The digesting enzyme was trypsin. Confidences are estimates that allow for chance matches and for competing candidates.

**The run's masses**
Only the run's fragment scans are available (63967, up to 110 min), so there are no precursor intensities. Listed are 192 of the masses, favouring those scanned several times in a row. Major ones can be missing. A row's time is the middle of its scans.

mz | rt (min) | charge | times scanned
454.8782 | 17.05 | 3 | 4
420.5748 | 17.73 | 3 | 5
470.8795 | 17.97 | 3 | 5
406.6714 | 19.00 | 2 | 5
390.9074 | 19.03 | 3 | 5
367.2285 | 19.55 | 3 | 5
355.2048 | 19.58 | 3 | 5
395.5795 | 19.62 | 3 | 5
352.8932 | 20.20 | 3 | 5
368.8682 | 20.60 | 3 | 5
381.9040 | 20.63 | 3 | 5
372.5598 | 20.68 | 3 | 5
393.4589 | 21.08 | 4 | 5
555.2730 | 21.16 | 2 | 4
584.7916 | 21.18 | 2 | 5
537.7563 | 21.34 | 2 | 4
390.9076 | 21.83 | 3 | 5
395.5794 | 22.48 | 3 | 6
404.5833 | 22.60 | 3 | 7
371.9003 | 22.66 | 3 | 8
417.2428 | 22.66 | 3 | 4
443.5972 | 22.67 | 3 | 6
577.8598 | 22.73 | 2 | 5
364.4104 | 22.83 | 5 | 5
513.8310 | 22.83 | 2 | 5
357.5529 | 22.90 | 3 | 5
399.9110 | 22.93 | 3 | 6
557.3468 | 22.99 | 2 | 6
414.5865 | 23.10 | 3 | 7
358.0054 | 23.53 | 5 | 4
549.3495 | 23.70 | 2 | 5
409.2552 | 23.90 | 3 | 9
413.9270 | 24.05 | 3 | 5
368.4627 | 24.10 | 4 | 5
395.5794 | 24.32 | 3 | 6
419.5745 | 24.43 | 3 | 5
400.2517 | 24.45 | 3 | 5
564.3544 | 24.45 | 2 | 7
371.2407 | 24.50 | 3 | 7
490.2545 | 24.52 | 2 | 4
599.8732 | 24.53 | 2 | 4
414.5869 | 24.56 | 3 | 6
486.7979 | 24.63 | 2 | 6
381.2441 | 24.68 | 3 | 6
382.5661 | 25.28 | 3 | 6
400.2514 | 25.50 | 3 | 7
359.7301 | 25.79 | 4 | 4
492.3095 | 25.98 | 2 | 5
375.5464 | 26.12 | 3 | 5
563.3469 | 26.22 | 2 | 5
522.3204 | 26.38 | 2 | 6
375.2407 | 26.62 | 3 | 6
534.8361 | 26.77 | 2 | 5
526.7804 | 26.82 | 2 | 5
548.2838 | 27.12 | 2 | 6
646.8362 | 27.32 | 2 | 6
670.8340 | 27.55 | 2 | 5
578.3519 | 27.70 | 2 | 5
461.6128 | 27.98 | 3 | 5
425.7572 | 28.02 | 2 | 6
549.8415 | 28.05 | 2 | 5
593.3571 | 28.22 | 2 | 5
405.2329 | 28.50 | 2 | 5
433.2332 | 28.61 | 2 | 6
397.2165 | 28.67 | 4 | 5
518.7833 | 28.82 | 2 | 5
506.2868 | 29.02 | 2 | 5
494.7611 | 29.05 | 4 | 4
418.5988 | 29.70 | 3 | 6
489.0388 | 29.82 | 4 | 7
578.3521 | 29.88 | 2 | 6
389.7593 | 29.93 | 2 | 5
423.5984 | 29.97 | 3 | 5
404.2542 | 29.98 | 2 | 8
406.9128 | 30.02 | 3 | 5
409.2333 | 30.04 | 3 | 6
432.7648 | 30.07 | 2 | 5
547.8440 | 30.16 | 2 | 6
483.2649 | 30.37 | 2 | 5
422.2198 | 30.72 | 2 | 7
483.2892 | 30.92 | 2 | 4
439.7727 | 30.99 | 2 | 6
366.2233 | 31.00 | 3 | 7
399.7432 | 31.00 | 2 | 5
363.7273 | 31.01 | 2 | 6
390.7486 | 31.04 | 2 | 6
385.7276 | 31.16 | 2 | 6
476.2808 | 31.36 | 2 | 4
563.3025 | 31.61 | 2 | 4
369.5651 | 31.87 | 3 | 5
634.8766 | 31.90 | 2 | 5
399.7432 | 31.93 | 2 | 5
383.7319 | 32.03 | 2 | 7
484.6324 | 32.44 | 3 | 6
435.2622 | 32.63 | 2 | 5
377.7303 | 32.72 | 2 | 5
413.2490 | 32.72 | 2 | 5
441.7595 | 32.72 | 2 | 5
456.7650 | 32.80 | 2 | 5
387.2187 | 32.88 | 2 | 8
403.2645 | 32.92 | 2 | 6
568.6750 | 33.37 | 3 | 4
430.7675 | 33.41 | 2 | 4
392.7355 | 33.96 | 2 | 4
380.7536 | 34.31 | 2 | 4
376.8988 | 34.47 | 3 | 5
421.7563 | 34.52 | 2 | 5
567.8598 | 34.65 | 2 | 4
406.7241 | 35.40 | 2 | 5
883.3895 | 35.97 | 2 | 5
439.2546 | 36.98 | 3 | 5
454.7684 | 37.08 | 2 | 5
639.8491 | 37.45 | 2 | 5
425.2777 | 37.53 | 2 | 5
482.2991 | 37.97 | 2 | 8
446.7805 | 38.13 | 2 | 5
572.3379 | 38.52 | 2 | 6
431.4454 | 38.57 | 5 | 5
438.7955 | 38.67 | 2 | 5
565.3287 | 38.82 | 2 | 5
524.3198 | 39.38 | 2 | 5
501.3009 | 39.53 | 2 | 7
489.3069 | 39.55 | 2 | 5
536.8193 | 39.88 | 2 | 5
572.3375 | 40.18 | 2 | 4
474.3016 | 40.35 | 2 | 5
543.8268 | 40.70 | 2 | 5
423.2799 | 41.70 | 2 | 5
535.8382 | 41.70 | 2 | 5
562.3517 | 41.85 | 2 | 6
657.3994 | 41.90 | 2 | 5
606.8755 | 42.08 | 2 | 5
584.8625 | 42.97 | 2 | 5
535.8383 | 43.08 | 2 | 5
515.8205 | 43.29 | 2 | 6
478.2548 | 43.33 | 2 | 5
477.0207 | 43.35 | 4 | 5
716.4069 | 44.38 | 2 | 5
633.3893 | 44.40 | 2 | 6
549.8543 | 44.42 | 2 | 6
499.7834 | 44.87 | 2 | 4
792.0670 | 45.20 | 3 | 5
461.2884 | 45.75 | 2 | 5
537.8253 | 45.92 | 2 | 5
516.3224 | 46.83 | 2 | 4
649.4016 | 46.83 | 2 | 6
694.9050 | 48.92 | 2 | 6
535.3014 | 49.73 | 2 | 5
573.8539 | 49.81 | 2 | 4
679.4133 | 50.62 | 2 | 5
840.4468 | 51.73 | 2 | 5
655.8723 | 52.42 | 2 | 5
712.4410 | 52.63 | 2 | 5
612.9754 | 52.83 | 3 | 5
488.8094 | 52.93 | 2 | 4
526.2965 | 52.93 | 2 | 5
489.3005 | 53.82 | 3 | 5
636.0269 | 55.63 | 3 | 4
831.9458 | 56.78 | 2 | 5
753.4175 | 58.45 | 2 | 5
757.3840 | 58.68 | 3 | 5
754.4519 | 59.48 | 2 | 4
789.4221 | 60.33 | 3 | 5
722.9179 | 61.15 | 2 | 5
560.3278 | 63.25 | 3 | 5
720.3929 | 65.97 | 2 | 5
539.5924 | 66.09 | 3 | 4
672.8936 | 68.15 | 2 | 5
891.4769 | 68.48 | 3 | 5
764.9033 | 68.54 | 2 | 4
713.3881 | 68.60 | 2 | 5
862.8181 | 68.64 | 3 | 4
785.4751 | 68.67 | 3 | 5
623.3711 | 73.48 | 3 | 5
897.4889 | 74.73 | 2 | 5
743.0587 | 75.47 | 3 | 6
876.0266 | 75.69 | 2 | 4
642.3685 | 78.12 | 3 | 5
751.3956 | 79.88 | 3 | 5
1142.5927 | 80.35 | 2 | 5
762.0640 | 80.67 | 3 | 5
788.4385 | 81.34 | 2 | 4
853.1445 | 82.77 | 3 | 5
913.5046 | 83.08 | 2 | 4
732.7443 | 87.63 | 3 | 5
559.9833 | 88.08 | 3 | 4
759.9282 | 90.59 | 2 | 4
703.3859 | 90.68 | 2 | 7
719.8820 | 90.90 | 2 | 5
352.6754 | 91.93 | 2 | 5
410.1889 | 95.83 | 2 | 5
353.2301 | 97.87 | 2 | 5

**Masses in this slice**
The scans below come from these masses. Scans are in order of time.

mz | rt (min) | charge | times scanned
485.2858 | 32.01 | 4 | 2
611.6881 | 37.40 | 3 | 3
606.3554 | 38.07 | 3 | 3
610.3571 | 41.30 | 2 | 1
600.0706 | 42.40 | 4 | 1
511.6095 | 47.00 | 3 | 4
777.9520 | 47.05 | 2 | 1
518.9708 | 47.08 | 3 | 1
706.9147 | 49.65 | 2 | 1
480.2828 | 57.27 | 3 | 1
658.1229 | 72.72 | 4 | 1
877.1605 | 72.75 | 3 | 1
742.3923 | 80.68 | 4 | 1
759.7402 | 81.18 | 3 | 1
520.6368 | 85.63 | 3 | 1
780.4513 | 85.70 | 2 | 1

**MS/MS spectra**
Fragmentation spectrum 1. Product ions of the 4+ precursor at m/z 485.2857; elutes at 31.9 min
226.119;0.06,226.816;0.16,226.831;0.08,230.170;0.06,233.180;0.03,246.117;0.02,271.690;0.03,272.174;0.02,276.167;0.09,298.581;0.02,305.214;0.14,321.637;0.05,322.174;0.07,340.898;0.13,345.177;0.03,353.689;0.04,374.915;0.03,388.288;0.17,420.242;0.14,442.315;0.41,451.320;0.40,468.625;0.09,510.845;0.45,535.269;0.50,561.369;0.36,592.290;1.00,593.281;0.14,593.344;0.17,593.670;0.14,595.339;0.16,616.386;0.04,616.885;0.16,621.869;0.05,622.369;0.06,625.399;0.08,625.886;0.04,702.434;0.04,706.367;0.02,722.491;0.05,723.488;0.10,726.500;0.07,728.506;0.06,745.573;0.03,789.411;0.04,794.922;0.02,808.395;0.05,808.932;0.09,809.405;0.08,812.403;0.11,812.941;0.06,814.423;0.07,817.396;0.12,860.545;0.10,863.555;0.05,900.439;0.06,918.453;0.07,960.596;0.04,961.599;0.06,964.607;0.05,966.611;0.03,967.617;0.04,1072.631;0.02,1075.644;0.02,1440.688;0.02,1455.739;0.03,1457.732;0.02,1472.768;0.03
Best candidate: (+304.21)-DDGPQTHK(+304.21)K(+304.21)
Conf.: almost certain
Annotated peaks: 592.29 is b3, 535.27 is b2, 510.85 is y3^2+, 442.32 is y2^2+, 451.32 is y1, 561.37 is y4^2+, 616.89 is y5-NH3^2+, 305.21 is tag ion, 420.24 is b1, 340.90 is y3^3+, 817.40 is b5, 468.63 is y7^3+, 625.40 is y5^2+, 918.45 is b6, 900.44 is b6-H2O, 226.12 is PQ internal, 616.39 is y5-H2O^2+, 789.41 is a5, 702.43 is y7^2+

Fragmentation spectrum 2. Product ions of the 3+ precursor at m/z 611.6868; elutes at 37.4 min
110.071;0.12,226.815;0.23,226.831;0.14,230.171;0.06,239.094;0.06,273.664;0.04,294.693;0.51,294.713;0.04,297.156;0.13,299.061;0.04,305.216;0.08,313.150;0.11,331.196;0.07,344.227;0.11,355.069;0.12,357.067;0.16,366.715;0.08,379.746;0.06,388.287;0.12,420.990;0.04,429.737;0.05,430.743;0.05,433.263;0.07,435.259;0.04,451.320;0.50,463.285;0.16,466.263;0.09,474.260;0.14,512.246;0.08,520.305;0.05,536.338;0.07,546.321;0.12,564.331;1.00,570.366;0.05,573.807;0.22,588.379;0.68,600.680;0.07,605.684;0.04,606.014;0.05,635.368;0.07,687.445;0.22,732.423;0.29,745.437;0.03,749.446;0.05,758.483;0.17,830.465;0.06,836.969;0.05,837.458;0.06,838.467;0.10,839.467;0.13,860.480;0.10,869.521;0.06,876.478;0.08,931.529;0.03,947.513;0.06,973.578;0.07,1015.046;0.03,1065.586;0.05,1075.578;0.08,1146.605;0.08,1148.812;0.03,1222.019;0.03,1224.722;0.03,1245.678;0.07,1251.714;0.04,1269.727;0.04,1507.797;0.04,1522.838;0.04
Best candidate: unassigned

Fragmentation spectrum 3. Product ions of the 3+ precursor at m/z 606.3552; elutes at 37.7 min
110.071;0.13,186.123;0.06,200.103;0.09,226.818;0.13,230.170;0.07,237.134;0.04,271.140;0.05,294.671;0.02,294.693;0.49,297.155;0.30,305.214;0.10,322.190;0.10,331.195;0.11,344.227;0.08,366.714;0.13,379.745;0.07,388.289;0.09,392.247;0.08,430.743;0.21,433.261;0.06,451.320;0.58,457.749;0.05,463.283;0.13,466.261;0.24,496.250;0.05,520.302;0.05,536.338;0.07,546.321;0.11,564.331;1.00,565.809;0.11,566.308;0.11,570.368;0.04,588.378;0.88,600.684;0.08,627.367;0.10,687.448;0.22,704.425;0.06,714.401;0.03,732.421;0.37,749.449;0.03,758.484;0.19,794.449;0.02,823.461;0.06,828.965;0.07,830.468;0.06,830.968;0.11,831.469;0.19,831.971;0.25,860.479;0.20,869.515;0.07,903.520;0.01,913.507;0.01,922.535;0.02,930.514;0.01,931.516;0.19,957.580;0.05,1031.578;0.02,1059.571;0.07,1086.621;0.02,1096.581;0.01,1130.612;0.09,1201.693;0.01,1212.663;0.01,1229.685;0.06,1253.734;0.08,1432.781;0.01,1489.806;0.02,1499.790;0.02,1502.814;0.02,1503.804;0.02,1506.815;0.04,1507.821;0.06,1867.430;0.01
Best candidate: (+304.21)-SATPAQAQAVHK(+304.21)
Conf.: almost certain
Annotated peaks: 564.33 is b3, 588.38 is y2, 451.32 is y1, 294.69 is y2^2+, 732.42 is b5, 297.16 is PAQ internal, 687.45 is y3, 860.48 is b6, 758.48 is y4, 931.52 is b7, 110.07 is immonium H, 463.28 is b2, 546.32 is b3-H2O, 305.21 is tag ion, 627.37 is y9^2+, 1130.61 is b9, 200.10 is AQ internal, 344.23 is y3^2+, 392.25 is b1, 600.68 is precursor-NH3^3+, 1253.73 is y9, 1059.57 is b8, 379.75 is y4^2+, 536.34 is a3, 869.52 is y5-NH3, 1229.69 is b10, 704.43 is a5, 271.14 is AQA internal, 957.58 is y6, 496.25 is PAQAQ internal, 570.37 is y2-H2O, 237.13 is VH internal, 1031.58 is a8, 1212.66 is b10-NH3, 913.51 is b7-H2O, 1201.69 is a10, 903.52 is a7

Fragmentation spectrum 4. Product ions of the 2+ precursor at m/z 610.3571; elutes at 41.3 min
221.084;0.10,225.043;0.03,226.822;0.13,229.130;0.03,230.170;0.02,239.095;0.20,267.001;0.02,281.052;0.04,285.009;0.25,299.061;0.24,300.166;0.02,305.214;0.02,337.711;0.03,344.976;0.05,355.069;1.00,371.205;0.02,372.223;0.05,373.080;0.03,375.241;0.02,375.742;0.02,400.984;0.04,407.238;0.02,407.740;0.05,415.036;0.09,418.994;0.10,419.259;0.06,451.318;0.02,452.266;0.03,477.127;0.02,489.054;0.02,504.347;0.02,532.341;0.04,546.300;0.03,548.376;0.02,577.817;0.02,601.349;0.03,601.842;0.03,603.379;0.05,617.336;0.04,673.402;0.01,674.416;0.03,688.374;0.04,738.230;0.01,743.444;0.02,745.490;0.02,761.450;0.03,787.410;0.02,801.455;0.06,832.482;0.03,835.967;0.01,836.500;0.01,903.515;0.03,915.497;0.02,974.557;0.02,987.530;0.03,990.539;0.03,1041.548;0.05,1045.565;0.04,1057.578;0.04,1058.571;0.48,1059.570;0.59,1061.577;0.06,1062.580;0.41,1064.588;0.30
Best candidate: (+304.21)-NLAASAAAAR
Conf.: highly likely
Annotated peaks: 419.26 is b1, 801.46 is y9, 603.38 is b3, 688.37 is y8, 532.34 is b2, 617.34 is y7, 903.52 is b7, 601.35 is precursor-H2O^2+, 601.84 is precursor-NH3^2+, 546.30 is y6, 761.45 is b5, 832.48 is b6, 674.42 is b4, 229.13 is y2-NH3, 300.17 is y3-NH3, 974.56 is b8, 371.21 is y4-NH3, 743.44 is b5-H2O, 305.21 is tag ion, 504.35 is a2

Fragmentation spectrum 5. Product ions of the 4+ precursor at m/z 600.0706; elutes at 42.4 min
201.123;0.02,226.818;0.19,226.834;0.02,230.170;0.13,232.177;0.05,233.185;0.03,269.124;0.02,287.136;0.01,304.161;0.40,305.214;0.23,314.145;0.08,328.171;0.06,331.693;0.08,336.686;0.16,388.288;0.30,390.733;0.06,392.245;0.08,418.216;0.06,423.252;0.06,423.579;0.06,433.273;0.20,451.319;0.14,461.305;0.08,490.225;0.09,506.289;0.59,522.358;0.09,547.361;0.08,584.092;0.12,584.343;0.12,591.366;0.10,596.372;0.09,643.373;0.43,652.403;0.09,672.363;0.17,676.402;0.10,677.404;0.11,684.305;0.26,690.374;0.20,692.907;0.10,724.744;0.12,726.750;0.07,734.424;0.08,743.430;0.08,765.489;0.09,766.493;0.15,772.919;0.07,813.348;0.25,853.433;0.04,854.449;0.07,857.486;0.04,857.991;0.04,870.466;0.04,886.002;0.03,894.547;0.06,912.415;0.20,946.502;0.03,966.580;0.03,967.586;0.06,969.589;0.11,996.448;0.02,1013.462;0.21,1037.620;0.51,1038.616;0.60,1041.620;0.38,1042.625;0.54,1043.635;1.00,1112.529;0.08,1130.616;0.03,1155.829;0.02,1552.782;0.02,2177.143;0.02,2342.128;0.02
Best candidate: (+304.21)-SNPSYK(+304.21)VTVEGHADER
Conf.: almost certain
Annotated peaks: 506.29 is b2, 643.37 is b6^2+, 304.16 is y2, 684.31 is y6, 813.35 is y7, 305.21 is tag ion, 1013.46 is y9, 912.42 is y8, 690.37 is b4, 672.36 is b4-H2O, 692.91 is b7^2+, 490.23 is y4, 314.15 is y5^2+, 392.25 is b1, 743.43 is b8^2+, 734.42 is b8-H2O^2+, 1112.53 is y10, 854.45 is y12^2+, 772.92 is y11^2+, 857.99 is b10^2+ isotope, 853.43 is b5, 857.49 is b10^2+, 886.00 is b11^2+, 946.50 is y14^2+, 287.14 is y2-NH3

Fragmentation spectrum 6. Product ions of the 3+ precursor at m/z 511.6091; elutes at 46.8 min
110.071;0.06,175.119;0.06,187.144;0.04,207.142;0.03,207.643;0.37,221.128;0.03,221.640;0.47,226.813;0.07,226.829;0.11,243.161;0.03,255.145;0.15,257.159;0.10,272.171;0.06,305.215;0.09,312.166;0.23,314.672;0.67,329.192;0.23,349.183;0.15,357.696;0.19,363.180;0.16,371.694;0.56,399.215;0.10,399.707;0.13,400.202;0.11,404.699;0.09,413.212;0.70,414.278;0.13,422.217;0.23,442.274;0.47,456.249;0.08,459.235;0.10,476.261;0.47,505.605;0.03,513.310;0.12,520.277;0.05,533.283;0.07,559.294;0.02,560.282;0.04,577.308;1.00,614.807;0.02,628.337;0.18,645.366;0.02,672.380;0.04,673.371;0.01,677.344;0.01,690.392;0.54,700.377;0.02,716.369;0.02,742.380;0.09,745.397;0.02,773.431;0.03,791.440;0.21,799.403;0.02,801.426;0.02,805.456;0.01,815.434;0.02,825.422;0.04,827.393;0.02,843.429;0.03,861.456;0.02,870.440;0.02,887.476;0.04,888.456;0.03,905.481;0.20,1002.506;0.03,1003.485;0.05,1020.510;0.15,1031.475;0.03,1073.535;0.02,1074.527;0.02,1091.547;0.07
Best candidate: (+304.21)-HADNTLTFGPR
Conf.: almost certain
Annotated peaks: 577.31 is y5, 413.21 is b5-H2O^2+, 314.67 is b3^2+, 371.69 is b4^2+, 690.39 is y6, 476.26 is y4, 442.27 is b1, 221.64 is b1^2+, 312.17 is y3-NH3, 422.22 is b5^2+, 329.19 is y3, 791.44 is y7, 905.48 is y8, 628.34 is b3, 363.18 is b4-NH3^2+, 255.15 is y2-NH3, 1020.51 is y9, 414.28 is a1, 513.31 is b2, 459.24 is y4-NH3, 257.16 is b2^2+, 742.38 is b4, 305.22 is tag ion, 1091.55 is y10, 110.07 is immonium H, 272.17 is y2, 175.12 is y1, 520.28 is b7-H2O^2+, 1003.49 is y9-NH3, 887.48 is y8-H2O, 560.28 is y5-NH3, 825.42 is b5-H2O, 672.38 is y6-H2O, 505.61 is precursor-H2O^3+, 843.43 is b5, 888.46 is y8-NH3, 1002.51 is y9-H2O, 773.43 is y7-H2O, 1074.53 is y10-NH3, 559.29 is y5-H2O, 815.43 is a5, 1073.54 is y10-H2O, 673.37 is y6-NH3

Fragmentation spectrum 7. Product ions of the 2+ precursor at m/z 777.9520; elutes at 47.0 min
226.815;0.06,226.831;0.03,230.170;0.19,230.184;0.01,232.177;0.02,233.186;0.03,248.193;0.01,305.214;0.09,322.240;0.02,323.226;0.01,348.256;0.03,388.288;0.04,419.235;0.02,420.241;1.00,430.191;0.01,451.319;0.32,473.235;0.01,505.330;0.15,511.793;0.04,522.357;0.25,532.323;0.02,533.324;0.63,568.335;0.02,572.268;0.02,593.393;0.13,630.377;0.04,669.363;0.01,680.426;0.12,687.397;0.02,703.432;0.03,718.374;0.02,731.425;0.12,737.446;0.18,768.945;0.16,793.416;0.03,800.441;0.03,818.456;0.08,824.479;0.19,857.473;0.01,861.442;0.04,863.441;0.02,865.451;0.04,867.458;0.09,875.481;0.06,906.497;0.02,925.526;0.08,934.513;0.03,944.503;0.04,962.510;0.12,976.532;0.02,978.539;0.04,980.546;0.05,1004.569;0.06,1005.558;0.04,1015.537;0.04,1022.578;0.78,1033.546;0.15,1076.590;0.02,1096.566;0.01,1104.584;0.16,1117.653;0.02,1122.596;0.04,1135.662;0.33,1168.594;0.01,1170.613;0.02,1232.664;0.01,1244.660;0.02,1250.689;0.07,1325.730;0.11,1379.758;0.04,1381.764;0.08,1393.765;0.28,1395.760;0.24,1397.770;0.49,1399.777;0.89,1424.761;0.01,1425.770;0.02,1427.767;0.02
Best candidate: (+304.21)-DLPTSGSAAK(+304.21)
Conf.: almost certain
Annotated peaks: 420.24 is b1, 1022.58 is y8, 533.32 is b2, 1135.66 is y9, 451.32 is y1, 522.36 is y2, 824.48 is y6, 737.45 is y5, 1104.58 is b9, 768.95 is precursor-H2O^2+, 1033.55 is b8, 505.33 is a2, 593.39 is y3, 680.43 is y4, 731.43 is b4, 962.51 is b7, 305.21 is tag ion, 818.46 is b5, 925.53 is y7, 1004.57 is y8-H2O, 875.48 is b6, 511.79 is y8^2+, 630.38 is b3, 1005.56 is y8-NH3, 944.50 is b7-H2O, 1015.54 is b8-H2O, 800.44 is b5-H2O, 934.51 is a7, 703.43 is a4, 568.34 is y9^2+, 1117.65 is y9-H2O, 1076.59 is a9, 857.47 is b6-H2O, 430.19 is PTSGS internal

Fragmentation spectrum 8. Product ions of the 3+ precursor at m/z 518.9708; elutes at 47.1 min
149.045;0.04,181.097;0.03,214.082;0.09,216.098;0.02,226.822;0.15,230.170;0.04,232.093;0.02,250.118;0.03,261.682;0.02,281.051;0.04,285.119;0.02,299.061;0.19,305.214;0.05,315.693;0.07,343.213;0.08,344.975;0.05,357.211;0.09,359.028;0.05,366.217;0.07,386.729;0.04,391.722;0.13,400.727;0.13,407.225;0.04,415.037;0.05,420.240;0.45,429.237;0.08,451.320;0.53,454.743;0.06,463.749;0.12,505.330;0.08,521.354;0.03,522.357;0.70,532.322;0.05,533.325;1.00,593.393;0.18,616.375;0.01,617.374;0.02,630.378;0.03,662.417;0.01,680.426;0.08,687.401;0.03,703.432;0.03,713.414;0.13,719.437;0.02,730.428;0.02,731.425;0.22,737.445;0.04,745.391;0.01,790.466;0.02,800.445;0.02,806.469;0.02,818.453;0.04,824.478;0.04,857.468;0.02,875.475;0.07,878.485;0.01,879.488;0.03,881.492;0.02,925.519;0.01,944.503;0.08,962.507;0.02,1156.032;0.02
Same neutral mass as scan 7, in a different charge state and at about the same time. Shared peaks include scan 7's b7, y1, y2, y3, y4, y5, y6 and y7.
Best candidate: (+304.21)-DLPTSGSAAK(+304.21)
Conf.: almost certain
Annotated peaks: 533.33 is b2, 522.36 is y2, 451.32 is y1, 420.24 is b1, 731.43 is b4, 593.39 is y3, 713.41 is b4-H2O, 214.08 is SGS-H2O internal, 944.50 is b7-H2O, 505.33 is a2, 680.43 is y4, 875.48 is b6, 305.21 is tag ion, 824.48 is y6, 737.45 is y5, 818.45 is b5, 703.43 is a4, 630.38 is b3, 806.47 is y6-H2O, 719.44 is y5-H2O, 232.09 is SGS internal, 261.68 is y2^2+, 962.51 is b7, 857.47 is b6-H2O, 216.10 is GSA internal, 800.45 is b5-H2O, 790.47 is a5, 925.52 is y7, 662.42 is y4-H2O

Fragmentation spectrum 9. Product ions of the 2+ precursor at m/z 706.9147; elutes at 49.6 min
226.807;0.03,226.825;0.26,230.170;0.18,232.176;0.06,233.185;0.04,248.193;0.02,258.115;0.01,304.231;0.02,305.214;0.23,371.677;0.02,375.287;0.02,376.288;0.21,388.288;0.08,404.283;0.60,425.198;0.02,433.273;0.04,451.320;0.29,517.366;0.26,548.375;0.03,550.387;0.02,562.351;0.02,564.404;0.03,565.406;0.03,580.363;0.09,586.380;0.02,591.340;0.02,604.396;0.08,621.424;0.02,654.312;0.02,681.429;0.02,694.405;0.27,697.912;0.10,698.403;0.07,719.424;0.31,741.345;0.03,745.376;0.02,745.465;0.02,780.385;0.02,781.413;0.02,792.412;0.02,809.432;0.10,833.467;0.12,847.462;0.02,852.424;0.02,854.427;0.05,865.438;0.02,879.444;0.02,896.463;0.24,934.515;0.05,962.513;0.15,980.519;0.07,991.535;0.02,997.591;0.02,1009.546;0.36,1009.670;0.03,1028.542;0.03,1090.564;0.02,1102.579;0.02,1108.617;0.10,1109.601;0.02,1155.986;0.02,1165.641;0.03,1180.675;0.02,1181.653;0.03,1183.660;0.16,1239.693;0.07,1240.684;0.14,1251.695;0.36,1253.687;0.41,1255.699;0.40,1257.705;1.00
Best candidate: (+304.21)-VLSDNEK(+304.21)
Conf.: almost certain
Annotated peaks: 404.28 is b1, 1009.55 is y6, 719.42 is b4, 451.32 is y1, 694.41 is y3, 517.37 is b2, 896.46 is y5, 305.21 is tag ion, 376.29 is a1, 962.51 is b6, 833.47 is b5, 809.43 is y4, 697.91 is precursor-H2O^2+, 580.36 is y2, 604.40 is b3, 698.40 is precursor-NH3^2+, 934.52 is a6, 562.35 is y2-H2O, 792.41 is y4-NH3, 879.44 is y5-NH3, 991.54 is y6-H2O

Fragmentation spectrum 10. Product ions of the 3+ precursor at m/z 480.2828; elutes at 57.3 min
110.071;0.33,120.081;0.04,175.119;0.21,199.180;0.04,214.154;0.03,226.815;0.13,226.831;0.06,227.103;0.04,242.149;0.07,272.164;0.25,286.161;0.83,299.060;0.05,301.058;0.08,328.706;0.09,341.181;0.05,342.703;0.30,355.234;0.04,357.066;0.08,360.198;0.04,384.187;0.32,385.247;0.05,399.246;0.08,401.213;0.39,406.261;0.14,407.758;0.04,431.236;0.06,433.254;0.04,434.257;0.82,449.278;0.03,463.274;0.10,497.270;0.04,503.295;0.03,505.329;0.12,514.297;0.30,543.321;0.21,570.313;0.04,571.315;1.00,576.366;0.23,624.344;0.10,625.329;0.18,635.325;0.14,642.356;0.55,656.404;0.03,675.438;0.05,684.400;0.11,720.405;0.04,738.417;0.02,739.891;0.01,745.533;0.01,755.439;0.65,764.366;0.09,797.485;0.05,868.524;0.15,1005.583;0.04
Best candidate: (+304.21)-EHLLQLPER
Conf.: almost certain
Annotated peaks: 571.32 is b2, 286.16 is b2^2+, 434.26 is b1, 755.44 is y6, 642.36 is y5, 401.21 is y3, 110.07 is immonium H, 384.19 is y3-NH3, 342.70 is b3^2+, 514.30 is y4, 543.32 is a2, 175.12 is y1, 625.33 is y5-NH3, 868.52 is y7, 406.26 is a1, 684.40 is b3, 624.34 is y5-H2O, 463.27 is b5^2+, 399.25 is b4^2+, 242.15 is LQ internal, 797.49 is b4, 497.27 is y4-NH3, 355.23 is LLQ internal, 227.10 is PE internal, 1005.58 is y8, 656.40 is a3, 503.30 is y8^2+, 214.15 is LQ-CO internal, 738.42 is y6-NH3

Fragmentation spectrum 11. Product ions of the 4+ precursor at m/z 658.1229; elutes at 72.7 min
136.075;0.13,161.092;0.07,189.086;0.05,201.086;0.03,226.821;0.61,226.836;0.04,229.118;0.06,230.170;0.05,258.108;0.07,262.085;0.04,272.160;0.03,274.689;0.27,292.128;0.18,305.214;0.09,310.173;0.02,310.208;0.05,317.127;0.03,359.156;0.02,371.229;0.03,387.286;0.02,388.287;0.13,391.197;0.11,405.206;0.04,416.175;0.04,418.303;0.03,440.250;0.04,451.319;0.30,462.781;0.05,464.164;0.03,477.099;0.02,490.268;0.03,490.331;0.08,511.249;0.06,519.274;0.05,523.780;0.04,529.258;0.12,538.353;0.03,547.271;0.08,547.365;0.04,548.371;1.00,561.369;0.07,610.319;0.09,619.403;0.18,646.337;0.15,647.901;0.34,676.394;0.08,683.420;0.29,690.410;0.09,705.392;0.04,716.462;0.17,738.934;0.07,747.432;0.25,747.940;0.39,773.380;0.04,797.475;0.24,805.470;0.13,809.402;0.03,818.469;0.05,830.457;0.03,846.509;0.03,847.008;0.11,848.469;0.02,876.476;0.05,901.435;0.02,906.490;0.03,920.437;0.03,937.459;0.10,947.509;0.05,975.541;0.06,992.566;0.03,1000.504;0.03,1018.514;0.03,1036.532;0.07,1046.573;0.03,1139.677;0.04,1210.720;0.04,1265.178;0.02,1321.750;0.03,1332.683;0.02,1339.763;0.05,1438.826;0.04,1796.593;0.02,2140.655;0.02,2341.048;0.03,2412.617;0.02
Best candidate: TSSTGLVYQVVEAGK(+304.21)GEAPK(+304.21)
Conf.: almost certain
Annotated peaks: 548.37 is y2, 747.94 is y9^2+, 647.90 is y7^2+, 451.32 is y1, 683.42 is y8^2+, 274.69 is y2^2+, 797.48 is y10^2+, 292.13 is YQ internal, 619.40 is y3, 646.34 is b7, 805.47 is y5, 136.08 is immonium Y, 529.26 is b6-H2O, 391.20 is VYQ internal, 847.01 is y11^2+, 937.46 is b9, 305.21 is tag ion, 690.41 is EAGK(+304.21) internal, 490.33 is GK(+304.21) internal, 676.39 is GK(+304.21)GE internal, 547.27 is b6, 161.09 is a2, 1036.53 is b10, 258.11 is b3-H2O, 561.37 is AGK(+304.21) internal, 738.93 is y9-H2O^2+, 229.12 is VE internal, 519.27 is a6, 189.09 is b2, 310.21 is y3^2+, 416.18 is b5-H2O, 1018.51 is b10-H2O, 920.44 is b9-NH3, 201.09 is EA internal, 992.57 is y13^2+, 809.40 is b8, 371.23 is TGLV internal, 490.27 is VYQV internal, 272.16 is TGL internal, 359.16 is b4-H2O

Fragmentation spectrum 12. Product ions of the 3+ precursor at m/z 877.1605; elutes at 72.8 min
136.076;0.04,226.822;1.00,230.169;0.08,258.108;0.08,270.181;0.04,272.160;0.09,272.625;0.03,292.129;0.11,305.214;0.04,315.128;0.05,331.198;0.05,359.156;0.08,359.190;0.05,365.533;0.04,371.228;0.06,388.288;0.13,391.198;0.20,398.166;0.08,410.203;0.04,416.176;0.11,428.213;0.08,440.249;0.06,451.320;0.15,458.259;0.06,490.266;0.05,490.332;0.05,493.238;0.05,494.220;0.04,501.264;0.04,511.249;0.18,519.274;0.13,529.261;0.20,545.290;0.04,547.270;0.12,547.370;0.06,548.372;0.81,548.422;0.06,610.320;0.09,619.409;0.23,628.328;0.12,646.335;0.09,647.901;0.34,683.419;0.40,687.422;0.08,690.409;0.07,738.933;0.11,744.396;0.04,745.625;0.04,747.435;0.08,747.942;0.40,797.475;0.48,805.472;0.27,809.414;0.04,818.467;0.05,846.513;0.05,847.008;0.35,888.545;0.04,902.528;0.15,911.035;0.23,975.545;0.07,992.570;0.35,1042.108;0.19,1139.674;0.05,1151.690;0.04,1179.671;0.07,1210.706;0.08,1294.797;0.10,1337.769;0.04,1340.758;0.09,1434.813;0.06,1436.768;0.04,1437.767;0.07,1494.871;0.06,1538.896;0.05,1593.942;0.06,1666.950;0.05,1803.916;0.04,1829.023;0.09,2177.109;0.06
Same neutral mass as scan 11, in a different charge state and at about the same time. The peaks in common include that scan's y3, y5, y7^2+, y8^2+, y9^2+, y10^2+, y11^2+ and y13^2+.
Best candidate: TSSTGLVYQVVEAGK(+304.21)GEAPK(+304.21)
Conf.: almost certain
Annotated peaks: 548.37 is y2, 797.48 is y10^2+, 747.94 is y9^2+, 683.42 is y8^2+, 992.57 is y13^2+, 847.01 is y11^2+, 647.90 is y7^2+, 805.47 is y5, 911.04 is y12^2+, 619.41 is y3, 529.26 is b6-H2O, 391.20 is VYQ internal, 1042.11 is y14^2+, 451.32 is y1, 902.53 is y12-NH3^2+, 519.27 is a6, 547.27 is b6, 628.33 is b7-H2O, 738.93 is y9-H2O^2+, 292.13 is YQ internal, 416.18 is b5-H2O, 1294.80 is y7, 646.34 is b7, 272.16 is TGL internal, 258.11 is b3-H2O, 359.16 is b4-H2O, 690.41 is EAGK(+304.21) internal, 371.23 is TGLV internal, 1593.94 is y10, 1494.87 is y9, 490.33 is GK(+304.21) internal, 359.19 is STGL internal, 490.27 is VYQV internal, 136.08 is immonium Y, 305.21 is tag ion, 270.18 is GLV internal

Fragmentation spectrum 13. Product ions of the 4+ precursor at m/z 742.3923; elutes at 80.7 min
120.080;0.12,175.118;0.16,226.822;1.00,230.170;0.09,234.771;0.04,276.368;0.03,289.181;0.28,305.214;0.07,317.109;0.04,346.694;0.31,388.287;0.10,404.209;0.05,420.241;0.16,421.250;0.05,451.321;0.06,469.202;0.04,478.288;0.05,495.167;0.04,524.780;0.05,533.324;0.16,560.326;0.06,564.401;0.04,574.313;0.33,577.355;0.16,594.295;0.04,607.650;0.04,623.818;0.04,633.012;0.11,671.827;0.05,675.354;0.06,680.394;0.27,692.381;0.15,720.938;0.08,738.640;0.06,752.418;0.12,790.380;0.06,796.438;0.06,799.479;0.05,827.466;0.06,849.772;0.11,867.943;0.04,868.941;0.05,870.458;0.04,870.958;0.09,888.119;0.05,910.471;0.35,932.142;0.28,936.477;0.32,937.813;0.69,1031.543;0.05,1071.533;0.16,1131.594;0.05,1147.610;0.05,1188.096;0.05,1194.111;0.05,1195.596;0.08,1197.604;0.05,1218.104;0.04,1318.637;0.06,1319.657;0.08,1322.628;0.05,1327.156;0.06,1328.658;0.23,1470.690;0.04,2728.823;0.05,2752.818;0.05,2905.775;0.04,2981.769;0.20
Best candidate: (+304.21)-DLFFEDK(+304.21)SNDVIQDDVFRR
Conf.: almost certain
Annotated peaks: 910.47 is b10^2+, 574.31 is y9^2+, 346.69 is y5^2+, 289.18 is y4^2+, 680.39 is b3, 175.12 is y1, 420.24 is b1, 577.36 is y4, 1071.53 is b6, 533.32 is b2, 692.38 is y5, 752.42 is b7^2+, 120.08 is immonium F, 849.77 is y18^3+, 1195.60 is b15^2+, 305.21 is tag ion, 675.35 is y5-NH3, 790.38 is y6-NH3, 827.47 is b4, 560.33 is y4-NH3, 524.78 is y8^2+, 404.21 is y6^2+, 478.29 is y3, 1147.61 is y9, 317.11 is SND internal

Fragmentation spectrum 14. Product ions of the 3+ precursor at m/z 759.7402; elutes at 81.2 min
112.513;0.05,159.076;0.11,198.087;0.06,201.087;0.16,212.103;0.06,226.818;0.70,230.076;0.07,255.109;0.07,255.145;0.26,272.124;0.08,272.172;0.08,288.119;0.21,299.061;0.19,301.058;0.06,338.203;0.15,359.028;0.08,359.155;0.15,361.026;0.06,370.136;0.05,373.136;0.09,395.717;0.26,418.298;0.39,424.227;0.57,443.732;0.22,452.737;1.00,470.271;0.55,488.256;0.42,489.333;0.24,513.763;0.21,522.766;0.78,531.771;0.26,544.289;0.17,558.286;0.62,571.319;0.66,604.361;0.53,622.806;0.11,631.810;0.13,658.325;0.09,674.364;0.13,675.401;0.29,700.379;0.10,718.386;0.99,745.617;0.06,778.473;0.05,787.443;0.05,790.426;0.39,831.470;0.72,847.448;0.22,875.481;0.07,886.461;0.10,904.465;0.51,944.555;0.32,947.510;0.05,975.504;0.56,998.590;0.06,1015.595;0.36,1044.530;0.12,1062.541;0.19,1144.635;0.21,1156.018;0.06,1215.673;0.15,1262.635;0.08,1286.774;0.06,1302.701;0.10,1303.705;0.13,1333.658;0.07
Best candidate: (+304.21)-IADADGGASAEALLFTPTPR
Conf.: almost certain
Annotated peaks: 718.39 is y6, 831.47 is y7, 571.32 is y5, 975.50 is b8, 470.27 is y4, 604.36 is b3, 904.47 is b7, 418.30 is b1, 790.43 is b5, 1015.60 is y9, 944.56 is y8, 675.40 is b4, 255.15 is y2-NH3, 489.33 is b2, 847.45 is b6, 288.12 is SAE internal, 1144.64 is y10, 1062.54 is b9, 201.09 is AE internal, 359.16 is ASAE internal, 1215.67 is y11, 1303.71 is y12 isotope, 1044.53 is b9-H2O, 159.08 is AS internal, 1302.70 is y12, 886.46 is b7-H2O, 700.38 is y6-H2O, 373.14 is ADAD internal, 272.17 is y2, 272.12 is AEA internal, 230.08 is DGG internal, 1333.66 is b12, 947.51 is a8

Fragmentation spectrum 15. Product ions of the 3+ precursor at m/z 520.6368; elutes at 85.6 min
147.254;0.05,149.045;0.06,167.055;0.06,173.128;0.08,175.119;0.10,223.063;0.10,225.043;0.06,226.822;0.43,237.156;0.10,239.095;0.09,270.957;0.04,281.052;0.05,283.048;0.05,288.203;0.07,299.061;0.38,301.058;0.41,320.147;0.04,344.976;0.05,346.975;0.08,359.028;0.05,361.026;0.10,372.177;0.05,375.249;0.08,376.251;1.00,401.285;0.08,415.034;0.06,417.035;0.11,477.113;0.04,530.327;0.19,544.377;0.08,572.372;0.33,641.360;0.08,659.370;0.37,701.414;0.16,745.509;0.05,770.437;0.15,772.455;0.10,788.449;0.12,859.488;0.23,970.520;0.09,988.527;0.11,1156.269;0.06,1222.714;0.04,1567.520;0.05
Best candidate: (+304.21)-APVESLEELIR
Conf.: almost certain
Annotated peaks: 376.25 is b1, 659.37 is y5, 572.37 is b3, 859.49 is y7, 530.33 is y4, 701.41 is b4, 770.44 is b5-H2O, 788.45 is b5, 988.53 is y8, 772.46 is y6, 175.12 is y1, 970.52 is y8-H2O, 544.38 is a3, 641.36 is y5-H2O, 401.29 is y3, 288.20 is y2, 372.18 is LEE internal

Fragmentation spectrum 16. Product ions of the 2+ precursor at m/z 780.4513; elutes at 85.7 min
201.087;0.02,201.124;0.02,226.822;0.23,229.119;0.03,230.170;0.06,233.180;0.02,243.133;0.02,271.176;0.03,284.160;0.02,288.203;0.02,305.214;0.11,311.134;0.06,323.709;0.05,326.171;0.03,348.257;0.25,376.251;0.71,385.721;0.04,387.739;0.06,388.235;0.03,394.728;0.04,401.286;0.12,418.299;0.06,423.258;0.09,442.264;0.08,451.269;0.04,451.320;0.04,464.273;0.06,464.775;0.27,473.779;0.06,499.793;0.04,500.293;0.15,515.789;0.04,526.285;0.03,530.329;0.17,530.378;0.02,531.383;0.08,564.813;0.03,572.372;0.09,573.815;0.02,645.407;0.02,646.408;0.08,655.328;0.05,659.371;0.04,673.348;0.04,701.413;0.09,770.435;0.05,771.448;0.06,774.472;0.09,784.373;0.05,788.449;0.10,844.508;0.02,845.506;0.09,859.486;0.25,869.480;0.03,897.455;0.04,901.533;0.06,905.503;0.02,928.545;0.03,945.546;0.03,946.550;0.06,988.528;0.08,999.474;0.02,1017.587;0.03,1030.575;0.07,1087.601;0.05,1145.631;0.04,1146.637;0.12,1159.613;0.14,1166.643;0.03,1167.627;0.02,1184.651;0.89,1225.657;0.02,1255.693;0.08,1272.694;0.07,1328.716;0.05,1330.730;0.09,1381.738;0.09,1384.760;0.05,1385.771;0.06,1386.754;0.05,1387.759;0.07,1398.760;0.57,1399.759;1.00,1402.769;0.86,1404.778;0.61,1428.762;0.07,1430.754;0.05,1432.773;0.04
The same neutral mass as scan 15, in a different charge state and at about the same time. Recurring here: that scan's b4, b5, y2, y3, y4, y5, y7 and y8.
Best candidate: (+304.21)-APVESLEELIR
Conf.: almost certain
Annotated peaks: 1184.65 is y10, 376.25 is b1, 348.26 is a1, 859.49 is y7, 530.33 is y4, 1159.61 is b8, 401.29 is y3, 305.21 is tag ion, 788.45 is b5, 701.41 is b4, 572.37 is b3, 988.53 is y8, 1030.58 is b7, 1272.69 is b9, 901.53 is b6, 1385.77 is b10, 771.45 is precursor-H2O^2+, 1087.60 is y9, 770.44 is b5-H2O, 655.33 is PVESLE internal, 659.37 is y5, 1166.64 is y10-H2O, 271.18 is y2-NH3, 326.17 is PVE internal, 526.29 is PVESL internal, 1167.63 is y10-NH3, 288.20 is y2

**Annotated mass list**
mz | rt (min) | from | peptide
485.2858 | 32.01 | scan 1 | (+304.21)-DDGPQTHK(+304.21)K(+304.21)
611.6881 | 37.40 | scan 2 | unassigned
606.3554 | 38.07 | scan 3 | (+304.21)-SATPAQAQAVHK(+304.21)
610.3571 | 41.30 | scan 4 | (+304.21)-NLAASAAAAR
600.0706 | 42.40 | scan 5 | (+304.21)-SNPSYK(+304.21)VTVEGHADER
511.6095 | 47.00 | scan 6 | (+304.21)-HADNTLTFGPR
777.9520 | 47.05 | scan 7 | (+304.21)-DLPTSGSAAK(+304.21)
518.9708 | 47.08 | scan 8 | (+304.21)-DLPTSGSAAK(+304.21)
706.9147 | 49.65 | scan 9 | (+304.21)-VLSDNEK(+304.21)
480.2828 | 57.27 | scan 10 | (+304.21)-EHLLQLPER
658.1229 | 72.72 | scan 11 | TSSTGLVYQVVEAGK(+304.21)GEAPK(+304.21)
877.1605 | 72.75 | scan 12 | TSSTGLVYQVVEAGK(+304.21)GEAPK(+304.21)
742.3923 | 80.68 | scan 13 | (+304.21)-DLFFEDK(+304.21)SNDVIQDDVFRR
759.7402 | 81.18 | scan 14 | (+304.21)-IADADGGASAEALLFTPTPR
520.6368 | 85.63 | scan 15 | (+304.21)-APVESLEELIR
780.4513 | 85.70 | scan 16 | (+304.21)-APVESLEELIR